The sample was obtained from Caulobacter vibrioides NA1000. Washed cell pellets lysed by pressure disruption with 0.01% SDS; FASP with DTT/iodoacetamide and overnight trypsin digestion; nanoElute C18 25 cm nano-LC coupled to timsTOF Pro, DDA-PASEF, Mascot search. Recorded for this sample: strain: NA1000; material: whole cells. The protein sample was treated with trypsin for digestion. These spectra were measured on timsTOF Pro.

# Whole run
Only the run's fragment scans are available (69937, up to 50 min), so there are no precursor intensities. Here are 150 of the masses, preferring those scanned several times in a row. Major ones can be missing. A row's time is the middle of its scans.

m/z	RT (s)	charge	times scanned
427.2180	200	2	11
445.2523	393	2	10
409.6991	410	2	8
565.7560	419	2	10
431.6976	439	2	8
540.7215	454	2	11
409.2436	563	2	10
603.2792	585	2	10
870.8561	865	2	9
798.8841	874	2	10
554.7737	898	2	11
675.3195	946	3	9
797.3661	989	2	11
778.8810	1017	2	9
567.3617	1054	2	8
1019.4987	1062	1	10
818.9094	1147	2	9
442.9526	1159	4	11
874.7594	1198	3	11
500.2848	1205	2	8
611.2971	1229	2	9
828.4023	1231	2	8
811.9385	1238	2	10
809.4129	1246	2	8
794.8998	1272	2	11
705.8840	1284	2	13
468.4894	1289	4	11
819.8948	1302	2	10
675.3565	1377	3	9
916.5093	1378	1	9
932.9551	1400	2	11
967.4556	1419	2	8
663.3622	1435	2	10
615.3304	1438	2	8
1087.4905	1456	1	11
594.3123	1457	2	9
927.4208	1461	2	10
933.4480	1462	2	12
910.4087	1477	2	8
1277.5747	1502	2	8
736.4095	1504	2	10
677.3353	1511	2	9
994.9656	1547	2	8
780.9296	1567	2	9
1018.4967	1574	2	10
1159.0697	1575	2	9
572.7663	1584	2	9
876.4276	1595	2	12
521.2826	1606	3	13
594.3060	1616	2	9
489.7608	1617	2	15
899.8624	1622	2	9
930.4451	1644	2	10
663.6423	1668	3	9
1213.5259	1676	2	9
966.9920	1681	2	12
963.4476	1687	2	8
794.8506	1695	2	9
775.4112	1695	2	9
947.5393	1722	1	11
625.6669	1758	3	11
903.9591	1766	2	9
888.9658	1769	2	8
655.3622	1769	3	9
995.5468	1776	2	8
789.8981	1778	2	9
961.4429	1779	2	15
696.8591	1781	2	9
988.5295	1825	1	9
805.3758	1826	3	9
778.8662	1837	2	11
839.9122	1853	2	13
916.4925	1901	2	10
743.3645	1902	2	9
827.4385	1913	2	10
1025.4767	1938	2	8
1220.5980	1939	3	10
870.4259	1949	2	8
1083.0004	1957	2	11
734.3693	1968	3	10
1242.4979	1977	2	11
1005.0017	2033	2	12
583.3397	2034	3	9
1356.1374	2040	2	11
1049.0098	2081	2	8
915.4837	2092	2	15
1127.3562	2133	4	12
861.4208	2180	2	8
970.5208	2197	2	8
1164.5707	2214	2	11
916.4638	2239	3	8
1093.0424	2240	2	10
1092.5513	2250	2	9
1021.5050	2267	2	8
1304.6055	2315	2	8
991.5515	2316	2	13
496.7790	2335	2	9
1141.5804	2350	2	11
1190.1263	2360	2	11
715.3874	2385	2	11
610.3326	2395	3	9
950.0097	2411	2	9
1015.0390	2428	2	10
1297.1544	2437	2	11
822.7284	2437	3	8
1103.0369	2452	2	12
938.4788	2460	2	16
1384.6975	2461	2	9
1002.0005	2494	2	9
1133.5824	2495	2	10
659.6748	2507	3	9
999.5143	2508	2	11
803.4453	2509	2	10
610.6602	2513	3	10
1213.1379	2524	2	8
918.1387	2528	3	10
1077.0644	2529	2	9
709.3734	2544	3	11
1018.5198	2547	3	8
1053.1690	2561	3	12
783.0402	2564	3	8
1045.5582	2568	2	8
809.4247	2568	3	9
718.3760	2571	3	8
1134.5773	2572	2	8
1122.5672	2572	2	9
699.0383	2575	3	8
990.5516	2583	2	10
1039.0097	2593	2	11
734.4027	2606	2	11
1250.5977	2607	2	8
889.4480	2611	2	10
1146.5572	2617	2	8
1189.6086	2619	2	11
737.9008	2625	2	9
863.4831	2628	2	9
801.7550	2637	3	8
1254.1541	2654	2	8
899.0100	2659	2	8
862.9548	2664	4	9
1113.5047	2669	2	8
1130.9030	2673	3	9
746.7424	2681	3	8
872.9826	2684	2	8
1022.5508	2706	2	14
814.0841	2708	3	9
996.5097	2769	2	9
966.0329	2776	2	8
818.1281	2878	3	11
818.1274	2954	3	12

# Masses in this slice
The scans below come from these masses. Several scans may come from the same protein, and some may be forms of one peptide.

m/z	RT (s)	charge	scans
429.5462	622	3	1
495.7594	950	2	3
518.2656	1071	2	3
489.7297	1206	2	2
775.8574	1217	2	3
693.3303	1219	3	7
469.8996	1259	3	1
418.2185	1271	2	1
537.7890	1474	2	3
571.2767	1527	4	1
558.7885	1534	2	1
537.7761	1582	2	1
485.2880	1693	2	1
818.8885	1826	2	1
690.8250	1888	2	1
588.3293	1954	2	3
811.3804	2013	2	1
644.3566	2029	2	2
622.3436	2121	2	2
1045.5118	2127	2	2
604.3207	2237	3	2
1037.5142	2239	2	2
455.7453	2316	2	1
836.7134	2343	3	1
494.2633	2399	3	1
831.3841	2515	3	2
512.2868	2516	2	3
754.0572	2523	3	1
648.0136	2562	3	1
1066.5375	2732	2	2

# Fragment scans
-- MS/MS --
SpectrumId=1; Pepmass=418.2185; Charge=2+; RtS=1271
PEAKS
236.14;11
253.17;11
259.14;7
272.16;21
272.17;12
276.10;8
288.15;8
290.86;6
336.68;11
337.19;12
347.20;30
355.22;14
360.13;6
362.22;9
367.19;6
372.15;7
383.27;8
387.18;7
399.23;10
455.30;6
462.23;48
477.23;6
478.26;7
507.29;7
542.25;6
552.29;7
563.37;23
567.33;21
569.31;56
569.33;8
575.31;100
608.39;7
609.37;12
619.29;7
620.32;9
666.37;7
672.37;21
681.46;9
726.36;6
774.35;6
Peptide candidates:
1. YPLDATR (confidence 95%)
Fragment matches: 259.14 (y2-17); 336.68 (y6(2+)); 347.20 (y3); 462.23 (y4); 542.25 (b5-18); 575.31 (y5); 672.37 (y6)

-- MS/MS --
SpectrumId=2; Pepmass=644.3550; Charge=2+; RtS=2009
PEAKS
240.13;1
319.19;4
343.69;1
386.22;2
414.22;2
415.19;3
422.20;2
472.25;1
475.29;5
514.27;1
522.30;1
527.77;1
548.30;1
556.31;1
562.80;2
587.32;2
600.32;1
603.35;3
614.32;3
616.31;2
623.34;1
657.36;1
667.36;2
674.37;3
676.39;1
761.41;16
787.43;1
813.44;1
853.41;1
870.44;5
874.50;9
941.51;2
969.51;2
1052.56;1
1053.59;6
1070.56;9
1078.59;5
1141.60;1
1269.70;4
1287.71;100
Peptide candidates: unassigned

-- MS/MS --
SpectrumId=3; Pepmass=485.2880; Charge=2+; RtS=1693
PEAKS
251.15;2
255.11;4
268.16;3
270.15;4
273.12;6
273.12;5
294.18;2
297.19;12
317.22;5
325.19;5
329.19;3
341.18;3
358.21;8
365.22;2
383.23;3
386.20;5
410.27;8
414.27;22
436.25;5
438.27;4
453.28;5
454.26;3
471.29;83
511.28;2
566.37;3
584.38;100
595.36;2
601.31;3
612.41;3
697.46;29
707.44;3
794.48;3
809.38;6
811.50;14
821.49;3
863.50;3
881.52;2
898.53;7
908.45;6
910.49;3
Peptide candidates:
1. ASNIIGPGLK (confidence 99%)
Fragment matches: 255.11 (b3-18); 268.16 (int(IGP)); 273.12 (b3); 317.22 (y3); 325.19 (int(IGPG)); 358.21 (a4); 386.20 (b4); 414.27 (y4); 454.26 (y5-17); 471.29 (y5); 584.38 (y6); 697.46 (y7); 811.50 (y8); 898.53 (y9)

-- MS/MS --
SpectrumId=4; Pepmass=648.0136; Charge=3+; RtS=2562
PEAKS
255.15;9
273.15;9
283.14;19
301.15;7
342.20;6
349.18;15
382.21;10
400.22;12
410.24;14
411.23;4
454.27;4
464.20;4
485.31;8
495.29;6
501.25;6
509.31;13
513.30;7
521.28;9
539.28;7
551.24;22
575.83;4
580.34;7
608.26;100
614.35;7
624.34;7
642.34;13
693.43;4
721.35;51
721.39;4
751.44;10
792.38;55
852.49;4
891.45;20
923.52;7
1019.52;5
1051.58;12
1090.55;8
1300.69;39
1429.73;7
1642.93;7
Peptide candidates:
1. GGSVVLEPLAQVALGSDSSR (confidence 99%)
Fragment matches: 273.15 (a4); 283.14 (b4-18); 301.15 (b4); 342.20 (int(VLE)); 349.18 (y3); 382.21 (b5-18); 400.22 (b5); 410.24 (int(PLAQ)); 464.20 (y4); 485.31 (a6); 495.29 (b6-18); 501.25 (y10-18(2+)); 509.31 (int(PLAQV)); 513.30 (b6); 551.24 (y5); 580.34 (int(PLAQVA)); 608.26 (y6); 614.35 (a7); 624.34 (b7-18); 642.34 (b7); 721.35 (y7); 721.39 (b8-18); 792.38 (y8); 852.49 (b9); 891.45 (y9); 923.52 (b10); 1019.52 (y10); 1051.58 (b11); 1090.55 (y11); 1300.69 (y13); 1429.73 (y14)

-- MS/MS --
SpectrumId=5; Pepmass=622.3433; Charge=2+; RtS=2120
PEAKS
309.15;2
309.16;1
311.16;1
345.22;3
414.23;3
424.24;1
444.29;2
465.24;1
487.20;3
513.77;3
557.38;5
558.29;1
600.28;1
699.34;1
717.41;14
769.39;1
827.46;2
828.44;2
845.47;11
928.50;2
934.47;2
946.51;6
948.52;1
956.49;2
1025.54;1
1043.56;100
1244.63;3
Peptide candidates:
1. SIPTQC(+57.02)LVGLR (confidence 99%)
Fragment matches: 345.22 (y3); 444.29 (y4); 487.20 (int(PTQC(+57.02))); 513.77 (y9-17(2+)); 557.38 (y5); 717.41 (y6); 828.44 (y7-17); 845.47 (y7); 928.50 (y8-18); 946.51 (y8); 956.49 (b9); 1043.56 (y9)

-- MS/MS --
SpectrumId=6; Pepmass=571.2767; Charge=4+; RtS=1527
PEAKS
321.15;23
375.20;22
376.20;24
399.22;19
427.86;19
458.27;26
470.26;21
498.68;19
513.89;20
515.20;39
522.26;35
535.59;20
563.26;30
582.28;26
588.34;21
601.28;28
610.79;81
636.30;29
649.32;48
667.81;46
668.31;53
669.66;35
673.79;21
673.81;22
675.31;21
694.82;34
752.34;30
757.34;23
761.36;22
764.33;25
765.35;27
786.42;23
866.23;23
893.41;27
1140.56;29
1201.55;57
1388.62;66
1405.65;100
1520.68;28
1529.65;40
Peptide candidates:
1. YLKDELDANGNRQENFEAR (confidence 99%)
Fragment matches: 375.20 (y3); 522.26 (y4); 582.28 (y9(2+)); 610.79 (y10(2+)); 636.30 (y5); 649.32 (b5); 667.81 (y11(2+)); 668.31 (y11(2+) M+1); 694.82 (y12-17(2+)); 752.34 (y13-17(2+)); 761.36 (p(3+)); 765.35 (y6); 893.41 (y7); 1388.62 (y12-17); 1405.65 (y12); 1520.68 (y13)

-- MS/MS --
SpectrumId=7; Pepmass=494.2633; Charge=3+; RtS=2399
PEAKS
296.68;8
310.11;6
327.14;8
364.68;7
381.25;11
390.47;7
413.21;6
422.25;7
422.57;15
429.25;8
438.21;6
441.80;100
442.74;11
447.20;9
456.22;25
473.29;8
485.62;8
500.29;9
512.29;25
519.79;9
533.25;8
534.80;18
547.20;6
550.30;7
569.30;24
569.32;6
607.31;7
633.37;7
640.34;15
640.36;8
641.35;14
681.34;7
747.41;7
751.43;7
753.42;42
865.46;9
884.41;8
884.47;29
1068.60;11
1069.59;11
Peptide candidates:
1. TDPVAIMLAIHDGK (confidence 90%)
Fragment matches: 413.21 (b4); 429.25 (int(AIML)); 438.21 (y4-18); 442.74 (y8(2+)); 456.22 (y4); 512.29 (int(PVAIM)); 534.80 (y10(2+)); 569.30 (y5); 640.34 (y6); 753.42 (y7); 884.47 (y8); 1068.60 (y10); 1069.59 (y10 M+1)

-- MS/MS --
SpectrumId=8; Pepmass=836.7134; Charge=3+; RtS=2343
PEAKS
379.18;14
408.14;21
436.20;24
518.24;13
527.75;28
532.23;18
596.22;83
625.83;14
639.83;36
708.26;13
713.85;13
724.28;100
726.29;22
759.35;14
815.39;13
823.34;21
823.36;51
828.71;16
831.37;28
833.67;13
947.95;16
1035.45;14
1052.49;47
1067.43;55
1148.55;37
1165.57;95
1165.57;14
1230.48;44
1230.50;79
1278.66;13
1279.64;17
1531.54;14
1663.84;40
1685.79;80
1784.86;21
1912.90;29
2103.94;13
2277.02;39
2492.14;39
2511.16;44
Peptide candidates:
1. QLC(+57.02)DEHGVLLIYDEVQC(+57.02)GM(+15.99)GR (confidence 99%)
Fragment matches: 379.18 (y3); 408.14 (int(YDE)); 436.20 (y4); 518.24 (b9-17(2+)); 532.23 (y5-64); 596.22 (y5); 639.83 (b11(2+)); 724.28 (y6); 815.39 (p-64(3+)); 823.36 (y7); 947.95 (b16-18(2+)); 1035.45 (b9-17); 1052.49 (b9); 1067.43 (y9); 1148.55 (b10-17); 1165.57 (b10); 1230.48 (y10); 1278.66 (b11); 1685.79 (b14); 1784.86 (b15); 1912.90 (b16); 2277.02 (b19)

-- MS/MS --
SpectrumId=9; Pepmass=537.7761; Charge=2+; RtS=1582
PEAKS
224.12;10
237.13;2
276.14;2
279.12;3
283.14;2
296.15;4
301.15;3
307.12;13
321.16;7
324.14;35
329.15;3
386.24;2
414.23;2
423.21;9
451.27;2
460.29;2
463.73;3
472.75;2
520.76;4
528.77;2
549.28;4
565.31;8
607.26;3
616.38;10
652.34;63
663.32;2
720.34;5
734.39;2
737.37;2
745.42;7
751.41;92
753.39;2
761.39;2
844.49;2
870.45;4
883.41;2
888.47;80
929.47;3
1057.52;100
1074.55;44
Peptide candidates:
1. WHVSNIYR (confidence 99%)
Fragment matches: 237.13 (int(HV)); 283.14 (int(VSN-18)); 296.15 (a2); 301.15 (int(VSN)); 321.16 (y2-17); 324.14 (b2); 414.23 (int(VSNI)); 423.21 (b3); 451.27 (y3); 528.77 (p-18(2+)); 565.31 (y4); 607.26 (b5-17); 652.34 (y5); 720.34 (b6-17); 734.39 (y6-17); 737.37 (b6); 751.41 (y6); 870.45 (y7-18); 883.41 (b7-17); 888.47 (y7); 1074.55 (p)

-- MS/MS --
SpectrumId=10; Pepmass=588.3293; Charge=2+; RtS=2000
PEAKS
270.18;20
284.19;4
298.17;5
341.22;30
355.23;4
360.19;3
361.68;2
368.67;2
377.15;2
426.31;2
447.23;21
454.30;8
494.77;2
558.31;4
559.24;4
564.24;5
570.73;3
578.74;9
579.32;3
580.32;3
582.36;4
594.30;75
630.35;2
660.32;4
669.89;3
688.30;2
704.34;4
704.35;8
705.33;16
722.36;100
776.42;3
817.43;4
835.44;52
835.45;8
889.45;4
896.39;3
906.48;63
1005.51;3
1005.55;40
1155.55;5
Peptide candidates:
1. AVVAIQFSNAR (confidence 99%)
Fragment matches: 270.18 (b3); 284.19 (int(VAI)); 341.22 (b4); 360.19 (y3); 361.68 (y6(2+)); 426.31 (a5); 447.23 (y4); 454.30 (b5); 494.77 (y9-17(2+)); 579.32 (p-18(2+)); 582.36 (b6); 594.30 (y5); 704.34 (y6-18); 705.33 (y6-17); 722.36 (y6); 817.43 (y7-18); 835.44 (y7); 889.45 (y8-17); 906.48 (y8); 1005.55 (y9)

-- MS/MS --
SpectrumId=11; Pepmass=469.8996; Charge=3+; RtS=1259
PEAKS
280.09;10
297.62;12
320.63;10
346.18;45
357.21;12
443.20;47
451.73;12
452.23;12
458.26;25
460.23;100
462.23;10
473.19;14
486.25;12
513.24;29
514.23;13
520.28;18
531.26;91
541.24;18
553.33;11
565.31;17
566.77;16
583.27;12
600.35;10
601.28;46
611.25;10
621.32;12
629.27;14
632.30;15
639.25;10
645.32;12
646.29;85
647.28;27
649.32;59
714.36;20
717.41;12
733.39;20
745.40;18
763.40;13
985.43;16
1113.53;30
Peptide candidates:
1. YLKDELDANGNR (confidence 99%)
Fragment matches: 346.18 (y3); 357.21 (int(LKD)); 443.20 (y4-17); 460.23 (y4); 473.19 (int(DELD)); 514.23 (y5-17); 520.28 (b4); 531.26 (y5); 629.27 (y6-17); 632.30 (b5-17); 646.29 (y6); 649.32 (b5); 985.43 (y9-18); 1113.53 (y10-18)

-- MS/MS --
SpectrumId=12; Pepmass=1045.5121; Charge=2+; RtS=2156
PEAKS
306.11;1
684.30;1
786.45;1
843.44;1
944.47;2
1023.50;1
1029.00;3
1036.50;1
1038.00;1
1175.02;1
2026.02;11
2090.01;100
Peptide candidates:
1. GM(+15.99)TVAAHGSTFGGNPLAMAVGK (confidence 60%)
Fragment matches: 684.30 (b7); 786.45 (y8); 843.44 (y18(2+)); 1036.50 (p-18(2+)); 2090.01 (p)

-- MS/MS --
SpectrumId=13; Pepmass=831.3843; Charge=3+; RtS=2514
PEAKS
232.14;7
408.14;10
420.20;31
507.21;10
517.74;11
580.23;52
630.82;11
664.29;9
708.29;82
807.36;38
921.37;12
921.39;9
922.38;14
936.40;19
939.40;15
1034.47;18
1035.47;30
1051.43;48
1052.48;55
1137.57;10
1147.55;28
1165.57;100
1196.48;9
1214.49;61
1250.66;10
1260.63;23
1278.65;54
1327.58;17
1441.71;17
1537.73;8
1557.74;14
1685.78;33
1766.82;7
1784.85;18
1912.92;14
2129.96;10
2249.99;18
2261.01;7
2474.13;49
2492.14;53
Against scan 8, the neutral mass is about 15.99 Da lighter. Recurring here: that scan's b9, b10, b11, b14, b15 and b16. Shifted by that mass: scan 8's b19 to 2261.01, y5 to 580.23, y6 to 708.29, y7 to 807.36, y9 to 1051.43.
Peptide candidates:
1. QLC(+57.02)DEHGVLLIYDEVQC(+57.02)GMGR (confidence 99%)
Fragment matches: 232.14 (y2); 408.14 (int(YDE)); 420.20 (y4); 507.21 (int(YDEV)); 517.74 (b9-18(2+)); 580.23 (y5); 630.82 (b11-18(2+)); 664.29 (y11(2+)); 708.29 (y6); 807.36 (y7); 921.39 (b8-18); 922.38 (b8-17); 936.40 (y8); 939.40 (b8); 1034.47 (b9-18); 1035.47 (b9-17); 1051.43 (y9); 1052.48 (b9); 1137.57 (a10); 1147.55 (b10-18); 1165.57 (b10); 1196.48 (y10-18); 1214.49 (y10); 1250.66 (a11); 1260.63 (b11-18); 1278.65 (b11); 1327.58 (y11); 1441.71 (b12); 1685.78 (b14); 1766.82 (b15-18); 1784.85 (b15); 1912.92 (b16); 2129.96 (b18); 2261.01 (b19); 2492.14 (p)

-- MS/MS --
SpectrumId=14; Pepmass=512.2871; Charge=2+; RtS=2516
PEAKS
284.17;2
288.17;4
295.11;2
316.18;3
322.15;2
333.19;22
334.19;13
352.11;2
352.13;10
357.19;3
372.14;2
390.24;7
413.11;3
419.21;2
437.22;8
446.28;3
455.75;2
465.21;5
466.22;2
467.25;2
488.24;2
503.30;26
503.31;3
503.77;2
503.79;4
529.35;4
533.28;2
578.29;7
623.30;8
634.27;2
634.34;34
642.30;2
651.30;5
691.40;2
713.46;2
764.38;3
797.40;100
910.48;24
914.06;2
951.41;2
Peptide candidates:
1. LLYMGLWK (confidence 99%)
Fragment matches: 295.11 (int(YM)); 333.19 (y2); 352.13 (int(YMG)); 390.24 (b3); 446.28 (y3); 455.75 (y7(2+)); 488.24 (int(MGLW)); 503.30 (y4); 503.77 (p-17(2+)); 634.34 (y5); 797.40 (y6); 910.48 (y7)

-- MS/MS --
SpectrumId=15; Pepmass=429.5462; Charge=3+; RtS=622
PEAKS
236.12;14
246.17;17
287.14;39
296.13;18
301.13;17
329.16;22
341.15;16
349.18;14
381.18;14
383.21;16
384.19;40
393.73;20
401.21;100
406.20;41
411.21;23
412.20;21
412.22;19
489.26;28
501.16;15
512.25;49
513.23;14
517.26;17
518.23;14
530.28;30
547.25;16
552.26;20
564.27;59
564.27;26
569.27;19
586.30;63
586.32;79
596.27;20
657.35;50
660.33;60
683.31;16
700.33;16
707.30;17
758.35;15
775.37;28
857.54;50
Peptide candidates:
1. KYHSANGQPER (confidence 90%)
Fragment matches: 287.14 (y2-17); 296.13 (int(HSA)); 384.19 (y3-17); 401.21 (y3); 411.21 (b3-18); 412.20 (b3-17); 512.25 (y4-17); 569.27 (y5-17); 586.30 (y5); 683.31 (y6-17); 700.33 (y6); 758.35 (b7)

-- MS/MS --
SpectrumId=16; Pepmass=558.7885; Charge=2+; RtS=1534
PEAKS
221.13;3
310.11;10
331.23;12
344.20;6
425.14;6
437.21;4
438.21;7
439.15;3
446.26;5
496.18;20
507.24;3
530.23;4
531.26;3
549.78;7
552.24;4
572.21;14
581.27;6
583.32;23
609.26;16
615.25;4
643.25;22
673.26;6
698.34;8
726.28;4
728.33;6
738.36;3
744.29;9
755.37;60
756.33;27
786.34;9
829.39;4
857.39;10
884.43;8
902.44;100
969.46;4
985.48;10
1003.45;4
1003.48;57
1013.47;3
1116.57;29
Peptide candidates:
1. LTFGDHDAIK (confidence 99%)
Fragment matches: 310.11 (int(GDH)); 331.23 (y3); 344.20 (b3-18); 425.14 (int(GDHD)); 437.21 (int(HDAI)); 439.15 (int(DHDA)); 446.26 (y4); 549.78 (p-18(2+)); 583.32 (y5); 698.34 (y6); 755.37 (y7); 786.34 (b7); 829.39 (a8); 857.39 (b8); 884.43 (y8-18); 902.44 (y8); 985.48 (y9-18); 1003.48 (y9); 1116.57 (p)

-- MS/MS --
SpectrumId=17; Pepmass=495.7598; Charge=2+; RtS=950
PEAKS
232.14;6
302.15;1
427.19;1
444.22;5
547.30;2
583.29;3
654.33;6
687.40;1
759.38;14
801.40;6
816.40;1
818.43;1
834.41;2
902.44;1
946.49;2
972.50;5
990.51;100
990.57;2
Peptide candidates:
1. ATFARPDGR (confidence 99%)
Fragment matches: 232.14 (y2); 302.15 (b3-18); 427.19 (y4-17); 444.22 (y4); 547.30 (b5); 583.29 (y5-17); 654.33 (y6-17); 759.38 (b7); 801.40 (y7-17); 816.40 (b8); 818.43 (y7); 902.44 (y8-17); 990.51 (p)

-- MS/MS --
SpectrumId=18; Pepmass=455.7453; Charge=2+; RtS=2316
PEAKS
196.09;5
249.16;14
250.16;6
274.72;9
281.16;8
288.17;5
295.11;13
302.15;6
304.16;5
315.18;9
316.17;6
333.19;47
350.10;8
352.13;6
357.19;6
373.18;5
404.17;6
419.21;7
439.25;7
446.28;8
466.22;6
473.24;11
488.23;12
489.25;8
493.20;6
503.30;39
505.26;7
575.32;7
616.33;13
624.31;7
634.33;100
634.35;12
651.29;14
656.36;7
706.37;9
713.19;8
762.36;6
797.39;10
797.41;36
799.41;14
Compared with scan 14, the neutral mass is about 113.08 Da lighter. Shared peaks include that scan's y2, y3, y4, y5 and y6.
Peptide candidates:
1. LYMGLWK (confidence 99%)
Fragment matches: 249.16 (a2); 315.18 (y2-18); 316.17 (y2-17); 333.19 (y2); 352.13 (int(YMG)); 357.19 (int(GLW)); 446.28 (y3); 488.23 (int(MGLW)); 503.30 (y4); 634.33 (y5); 797.41 (y6)

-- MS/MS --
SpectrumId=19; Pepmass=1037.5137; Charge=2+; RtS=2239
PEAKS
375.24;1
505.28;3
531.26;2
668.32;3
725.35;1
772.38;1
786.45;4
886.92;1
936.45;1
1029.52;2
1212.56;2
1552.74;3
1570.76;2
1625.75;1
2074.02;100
Peptide candidates:
1. GMTVAAHGSTFGGNPLAMAVGK (confidence 60%)
Fragment matches: 505.28 (y5); 531.26 (b6); 668.32 (b7); 725.35 (b8); 772.38 (y16(2+)); 786.45 (y8); 1552.74 (b17-17); 2074.02 (p)

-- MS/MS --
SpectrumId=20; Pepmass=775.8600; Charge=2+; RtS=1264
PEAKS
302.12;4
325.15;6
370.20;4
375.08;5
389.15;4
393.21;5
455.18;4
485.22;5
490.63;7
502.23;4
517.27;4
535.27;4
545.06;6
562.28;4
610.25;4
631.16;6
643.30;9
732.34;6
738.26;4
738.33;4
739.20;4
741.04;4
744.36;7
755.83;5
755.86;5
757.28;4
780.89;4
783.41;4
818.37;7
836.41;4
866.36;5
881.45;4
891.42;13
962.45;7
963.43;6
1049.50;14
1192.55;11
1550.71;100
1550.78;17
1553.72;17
Peptide candidates:
1. SPGM(+15.99)ISAGTESGVGER (confidence 90%)
Fragment matches: 325.15 (b4-64); 389.15 (b4); 502.23 (b5); 517.27 (y5); 732.34 (y15(2+)); 818.37 (b9); 891.42 (y9); 962.45 (y10); 1049.50 (y11); 1550.71 (p)

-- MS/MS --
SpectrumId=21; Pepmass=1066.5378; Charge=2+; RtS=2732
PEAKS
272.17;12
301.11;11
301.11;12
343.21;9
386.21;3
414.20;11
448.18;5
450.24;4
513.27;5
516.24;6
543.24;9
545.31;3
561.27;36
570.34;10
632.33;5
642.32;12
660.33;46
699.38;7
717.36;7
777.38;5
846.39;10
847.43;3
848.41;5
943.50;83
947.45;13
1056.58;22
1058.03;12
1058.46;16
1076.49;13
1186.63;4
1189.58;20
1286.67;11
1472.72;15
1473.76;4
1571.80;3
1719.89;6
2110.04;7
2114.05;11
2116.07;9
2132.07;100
Peptide candidates:
1. DGQIFVGETEIPFENLAPR (confidence 99%)
Fragment matches: 272.17 (y2); 301.11 (b3); 343.21 (y3); 386.21 (a4); 414.20 (b4); 561.27 (b5); 570.34 (y5); 642.32 (b6-18); 660.33 (b6); 699.38 (y6); 717.36 (b7); 846.39 (b8); 943.50 (y8); 947.45 (b9); 1056.58 (y9); 1058.03 (p-17(2+)); 1058.46 (b10-18); 1076.49 (b10); 1189.58 (b11); 1286.67 (y11); 1472.72 (y13); 1571.80 (y14); 2132.07 (p)

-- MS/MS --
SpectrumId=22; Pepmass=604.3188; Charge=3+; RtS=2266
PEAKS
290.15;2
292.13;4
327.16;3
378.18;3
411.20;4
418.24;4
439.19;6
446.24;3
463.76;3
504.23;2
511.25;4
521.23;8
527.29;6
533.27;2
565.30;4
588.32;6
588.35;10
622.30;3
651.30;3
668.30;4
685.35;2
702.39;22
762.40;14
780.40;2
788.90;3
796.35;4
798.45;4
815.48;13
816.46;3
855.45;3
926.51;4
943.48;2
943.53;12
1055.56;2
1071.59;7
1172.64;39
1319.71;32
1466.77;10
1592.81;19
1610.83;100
Peptide candidates:
1. TVSGFFTQQLNGLKDR (confidence 99%)
Fragment matches: 290.15 (y2); 292.13 (int(SGF)); 327.16 (b4-18); 418.24 (y3); 527.29 (y9-18(2+)); 588.35 (y5); 702.39 (y6); 762.40 (y13(2+)); 798.45 (y7-17); 815.48 (y7); 855.45 (y15(2+)); 926.51 (y8-17); 943.53 (y8); 1071.59 (y9); 1172.64 (y10); 1319.71 (y11); 1466.77 (y12); 1592.81 (y14-18); 1610.83 (y14)

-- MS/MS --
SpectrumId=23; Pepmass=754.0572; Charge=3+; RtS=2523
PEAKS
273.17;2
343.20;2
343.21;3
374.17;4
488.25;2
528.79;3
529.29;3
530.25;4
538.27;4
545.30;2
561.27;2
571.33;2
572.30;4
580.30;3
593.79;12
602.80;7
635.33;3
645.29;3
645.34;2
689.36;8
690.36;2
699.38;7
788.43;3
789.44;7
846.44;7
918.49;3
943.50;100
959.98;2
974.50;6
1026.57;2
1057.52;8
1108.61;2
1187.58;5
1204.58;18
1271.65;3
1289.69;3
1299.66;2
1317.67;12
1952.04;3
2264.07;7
Against scan 21, the neutral mass is about 128.09 Da heavier. Shared peaks include that scan's y3, y6 and y8. Shifted by that mass: that scan's b5 to 689.36 (b6 here), b6 to 788.43 (b7 here), b8 to 974.50 (b9 here), b10 to 1204.58 (b11 here), b11 to 1317.67 (b12 here).
Peptide candidates:
1. KDGQIFVGETEIPFENLAPR (confidence 90%)
Fragment matches: 343.21 (y3); 374.17 (int(PFE)); 528.79 (y9(2+)); 529.29 (y9(2+) M+1); 538.27 (b10(2+)); 593.79 (b11-18(2+)); 602.80 (b11(2+)); 635.33 (y11-17(2+)); 689.36 (b6); 699.38 (y6); 788.43 (b7); 846.44 (y7); 943.50 (y8); 974.50 (b9); 1057.52 (b10-18); 1204.58 (b11); 1299.66 (b12-18); 1317.67 (b12)

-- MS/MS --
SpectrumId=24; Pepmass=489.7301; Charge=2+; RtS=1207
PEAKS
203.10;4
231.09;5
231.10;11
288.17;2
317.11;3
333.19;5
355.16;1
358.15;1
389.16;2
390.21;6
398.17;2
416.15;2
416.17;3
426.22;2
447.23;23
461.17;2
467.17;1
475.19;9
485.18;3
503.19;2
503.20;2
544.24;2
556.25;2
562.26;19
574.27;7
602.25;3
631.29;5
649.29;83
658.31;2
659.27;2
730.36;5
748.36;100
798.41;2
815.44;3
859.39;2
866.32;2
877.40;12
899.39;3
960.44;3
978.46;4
Peptide candidates:
1. TEVSDGGWK (confidence 99%)
Fragment matches: 203.10 (a2); 231.10 (b2); 317.11 (int(SDGG)); 333.19 (y2); 390.21 (y3); 416.15 (int(DGGW)); 447.23 (y4); 562.26 (y5); 631.29 (y6-18); 649.29 (y6); 730.36 (y7-18); 748.36 (y7); 859.39 (y8-18); 877.40 (y8)

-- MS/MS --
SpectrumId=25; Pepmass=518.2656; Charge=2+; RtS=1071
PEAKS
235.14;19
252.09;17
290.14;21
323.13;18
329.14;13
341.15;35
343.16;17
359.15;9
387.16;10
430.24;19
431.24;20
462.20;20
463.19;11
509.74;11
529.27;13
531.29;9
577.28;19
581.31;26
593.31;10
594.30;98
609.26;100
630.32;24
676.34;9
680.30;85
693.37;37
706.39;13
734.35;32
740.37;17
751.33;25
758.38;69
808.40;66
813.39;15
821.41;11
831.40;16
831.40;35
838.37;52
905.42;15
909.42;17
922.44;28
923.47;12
Peptide candidates:
1. INDVYQQR (confidence 99%)
Fragment matches: 329.14 (int(NDV)); 343.16 (b3); 431.24 (y3); 577.28 (y4-17); 594.30 (y4); 676.34 (y5-17); 693.37 (y5); 808.40 (y6); 905.42 (y7-17); 922.44 (y7)

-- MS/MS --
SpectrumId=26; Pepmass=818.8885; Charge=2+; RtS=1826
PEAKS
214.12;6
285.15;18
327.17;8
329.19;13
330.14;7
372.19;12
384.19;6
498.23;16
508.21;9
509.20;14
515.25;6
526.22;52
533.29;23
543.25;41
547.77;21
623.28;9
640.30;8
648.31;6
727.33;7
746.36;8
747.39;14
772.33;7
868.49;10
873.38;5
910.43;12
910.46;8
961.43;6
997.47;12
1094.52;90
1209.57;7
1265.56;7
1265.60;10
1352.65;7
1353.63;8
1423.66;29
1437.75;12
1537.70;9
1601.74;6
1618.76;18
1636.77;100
Peptide candidates:
1. VNASGNPSYVDGFGPR (confidence 99%)
Fragment matches: 214.12 (b2); 285.15 (b3); 329.19 (y3); 330.14 (int(NASG)); 372.19 (b4); 526.22 (b6-17); 533.29 (y5); 543.25 (b6); 547.77 (y10(2+)); 623.28 (b7-17); 640.30 (b7); 648.31 (y6); 727.33 (b8); 747.39 (y7); 873.38 (b9-17); 910.43 (y8); 997.47 (y9); 1094.52 (y10); 1265.60 (y12); 1352.65 (y13); 1423.66 (y14); 1537.70 (y15); 1636.77 (p)

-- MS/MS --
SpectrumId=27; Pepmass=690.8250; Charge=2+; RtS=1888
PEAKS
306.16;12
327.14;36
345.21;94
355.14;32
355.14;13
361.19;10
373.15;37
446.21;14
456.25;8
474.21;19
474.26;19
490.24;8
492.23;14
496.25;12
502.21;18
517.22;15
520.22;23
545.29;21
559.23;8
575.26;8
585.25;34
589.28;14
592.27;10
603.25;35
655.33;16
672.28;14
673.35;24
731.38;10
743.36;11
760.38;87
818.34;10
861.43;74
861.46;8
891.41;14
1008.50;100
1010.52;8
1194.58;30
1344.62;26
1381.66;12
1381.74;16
Peptide candidates:
1. EGWFTSQAEPTK (confidence 99%)
Fragment matches: 345.21 (y3); 355.14 (b3-18); 373.15 (b3); 456.25 (y4-18); 474.26 (y4); 492.23 (a4); 502.21 (b4-18); 520.22 (b4); 545.29 (y5); 589.28 (y10-17(2+)); 603.25 (b5-18); 673.35 (y6); 743.36 (y7-17); 760.38 (y7); 818.34 (b7-18); 861.43 (y8); 1008.50 (y9); 1194.58 (y10)

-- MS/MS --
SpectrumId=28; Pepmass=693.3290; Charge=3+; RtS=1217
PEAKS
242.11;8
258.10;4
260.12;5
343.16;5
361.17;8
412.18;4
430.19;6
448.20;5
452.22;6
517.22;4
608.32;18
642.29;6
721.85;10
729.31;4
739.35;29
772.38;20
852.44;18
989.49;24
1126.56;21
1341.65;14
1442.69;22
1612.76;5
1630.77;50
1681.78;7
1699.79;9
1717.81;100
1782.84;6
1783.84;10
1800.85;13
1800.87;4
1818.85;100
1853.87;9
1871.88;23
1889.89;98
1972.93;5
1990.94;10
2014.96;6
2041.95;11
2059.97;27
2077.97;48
Peptide candidates:
1. STATSSTTSQHHIMGVYNR (confidence 99%)
Fragment matches: 242.11 (b3-18); 260.12 (b3); 343.16 (b4-18); 361.17 (b4); 430.19 (b5-18); 448.20 (b5); 452.22 (y3); 517.22 (b6-18); 608.32 (y5); 721.85 (y12(2+)); 739.35 (y6); 772.38 (y13(2+)); 852.44 (y7); 989.49 (y8); 1126.56 (y9); 1341.65 (y11); 1442.69 (y12); 1612.76 (y14-18); 1630.77 (y14); 1699.79 (y15-18); 1717.81 (y15); 1800.85 (y16-18); 1818.85 (y16); 1871.88 (y17-18); 1889.89 (y17); 1972.93 (y18-18); 1990.94 (y18); 2077.97 (p)

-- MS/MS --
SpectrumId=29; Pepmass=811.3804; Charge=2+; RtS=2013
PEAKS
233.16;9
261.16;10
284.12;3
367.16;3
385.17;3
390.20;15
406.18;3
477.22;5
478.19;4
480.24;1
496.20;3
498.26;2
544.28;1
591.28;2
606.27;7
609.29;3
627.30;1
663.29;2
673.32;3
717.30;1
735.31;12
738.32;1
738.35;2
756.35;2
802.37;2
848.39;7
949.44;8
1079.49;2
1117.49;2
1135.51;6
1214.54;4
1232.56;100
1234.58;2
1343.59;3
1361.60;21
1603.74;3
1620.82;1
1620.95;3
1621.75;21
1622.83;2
Peptide candidates:
1. FIEPGETIEEAC(+57.02)AR (confidence 99%)
Fragment matches: 233.16 (a2); 261.16 (b2); 284.12 (int(EPG)); 385.17 (int(PGET)); 390.20 (b3); 406.18 (y3); 477.22 (y4); 544.28 (b5); 606.27 (y5); 627.30 (int(PGETIE)); 673.32 (b6); 717.30 (y6-18); 735.31 (y6); 802.37 (p-18(2+)); 848.39 (y7); 949.44 (y8); 1117.49 (y10-18); 1135.51 (y10); 1214.54 (y11-18); 1232.56 (y11); 1343.59 (y12-18); 1361.60 (y12); 1621.75 (p)

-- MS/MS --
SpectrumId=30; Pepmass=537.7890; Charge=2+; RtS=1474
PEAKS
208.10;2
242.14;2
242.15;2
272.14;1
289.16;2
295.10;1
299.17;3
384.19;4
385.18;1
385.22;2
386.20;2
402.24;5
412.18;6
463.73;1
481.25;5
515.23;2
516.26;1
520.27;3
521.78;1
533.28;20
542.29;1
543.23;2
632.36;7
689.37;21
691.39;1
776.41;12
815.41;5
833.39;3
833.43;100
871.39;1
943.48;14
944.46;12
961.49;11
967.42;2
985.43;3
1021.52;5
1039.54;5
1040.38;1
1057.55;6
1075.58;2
Peptide candidates:
1. LQGSGVMLNR (confidence 99%)
Fragment matches: 242.15 (b2); 272.14 (y2-17); 289.16 (y2); 299.17 (b3); 385.22 (y3-17); 386.20 (b4); 402.24 (y3); 481.25 (y9(2+)); 516.26 (y4-17); 533.28 (y4); 542.29 (b6); 632.36 (y5); 689.37 (y6); 776.41 (y7); 815.41 (y8-18); 833.43 (y8); 943.48 (y9-18); 944.46 (y9-17); 961.49 (y9)

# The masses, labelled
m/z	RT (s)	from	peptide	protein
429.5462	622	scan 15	KYHSANGQPER	argD2
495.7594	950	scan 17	ATFARPDGR	lptD
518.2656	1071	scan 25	INDVYQQR	lptD
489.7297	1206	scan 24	TEVSDGGWK	NAD(+) diphosphatase (A0A0H3C5J2)
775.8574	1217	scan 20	SPGM(+15.99)ISAGTESGVGER	DUF4139 domain-containing protein (A0A0H3C8L8)
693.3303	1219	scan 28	STATSSTTSQHHIMGVYNR	argD2
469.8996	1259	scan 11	YLKDELDANGNR	lptD
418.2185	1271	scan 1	YPLDATR	Melibiose carrier protein (A0A0H3C8W4)
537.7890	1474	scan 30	LQGSGVMLNR	lptD
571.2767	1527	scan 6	YLKDELDANGNRQENFEAR	lptD
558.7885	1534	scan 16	LTFGDHDAIK	argD2
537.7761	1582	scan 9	WHVSNIYR	argD2
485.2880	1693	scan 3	ASNIIGPGLK	lptD
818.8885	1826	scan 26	VNASGNPSYVDGFGPR	argD2
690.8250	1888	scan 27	EGWFTSQAEPTK	DUF4139 domain-containing protein (A0A0H3C8L8)
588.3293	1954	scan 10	AVVAIQFSNAR	DUF4139 domain-containing protein (A0A0H3C8L8)
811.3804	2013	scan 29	FIEPGETIEEAC(+57.02)AR	NAD(+) diphosphatase (A0A0H3C5J2)
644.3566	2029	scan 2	not assigned	-
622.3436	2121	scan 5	SIPTQC(+57.02)LVGLR	argD2
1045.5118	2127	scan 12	GM(+15.99)TVAAHGSTFGGNPLAMAVGK (uncertain)	argD2, if the peptide is right
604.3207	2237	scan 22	TVSGFFTQQLNGLKDR	argD2
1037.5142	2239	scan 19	GMTVAAHGSTFGGNPLAMAVGK (uncertain)	argD2, if the peptide is right
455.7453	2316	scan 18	LYMGLWK	NAD(+) diphosphatase (A0A0H3C5J2)
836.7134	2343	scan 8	QLC(+57.02)DEHGVLLIYDEVQC(+57.02)GM(+15.99)GR	argD2
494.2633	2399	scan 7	TDPVAIMLAIHDGK	NAD(+) diphosphatase (A0A0H3C5J2)
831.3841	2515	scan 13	QLC(+57.02)DEHGVLLIYDEVQC(+57.02)GMGR	argD2
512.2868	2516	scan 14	LLYMGLWK	NAD(+) diphosphatase (A0A0H3C5J2)
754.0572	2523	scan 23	KDGQIFVGETEIPFENLAPR	tolR
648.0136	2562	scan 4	GGSVVLEPLAQVALGSDSSR	lptD
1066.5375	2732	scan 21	DGQIFVGETEIPFENLAPR	tolR

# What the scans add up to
- Scans 3, 4, 6, 11, 17, 25 and 30: 7 peptides of LPS-assembly protein LptD (lptD, A0A0H3CA88). These scans cover residues 358-365, 444-453, 487-496, 551-570, 623-631 and 709-727 of its 809 residues.
- Scans 5, 8, 9, 13, 15, 16, 22, 26 and 28: 8 peptides of Acetylornithine aminotransferase 2 (argD2, Q9A652). These scans cover residues 2-20, 72-79, 118-128, 146-161, 168-177, 201-232 and 312-327 of its 405 residues. Scans 12 and 19 may belong here too.
- Scans 7, 14, 18, 24 and 29: 5 peptides of NAD(+) diphosphatase (CCNA_00267, A0A0H3C5J2). These scans cover residues 82-89, 156-164, 178-191 and 211-224 of its 313 residues.
- Scans 10, 20 and 27: 3 peptides of DUF4139 domain-containing protein (CCNA_01090, A0A0H3C8L8). These scans cover residues 242-257 and 298-320 of its 456 residues.
- Scans 21 and 23: 2 peptides of TolR protein (tolR, A0A0H3CEM6). These scans cover residues 82-101 of its 172 residues.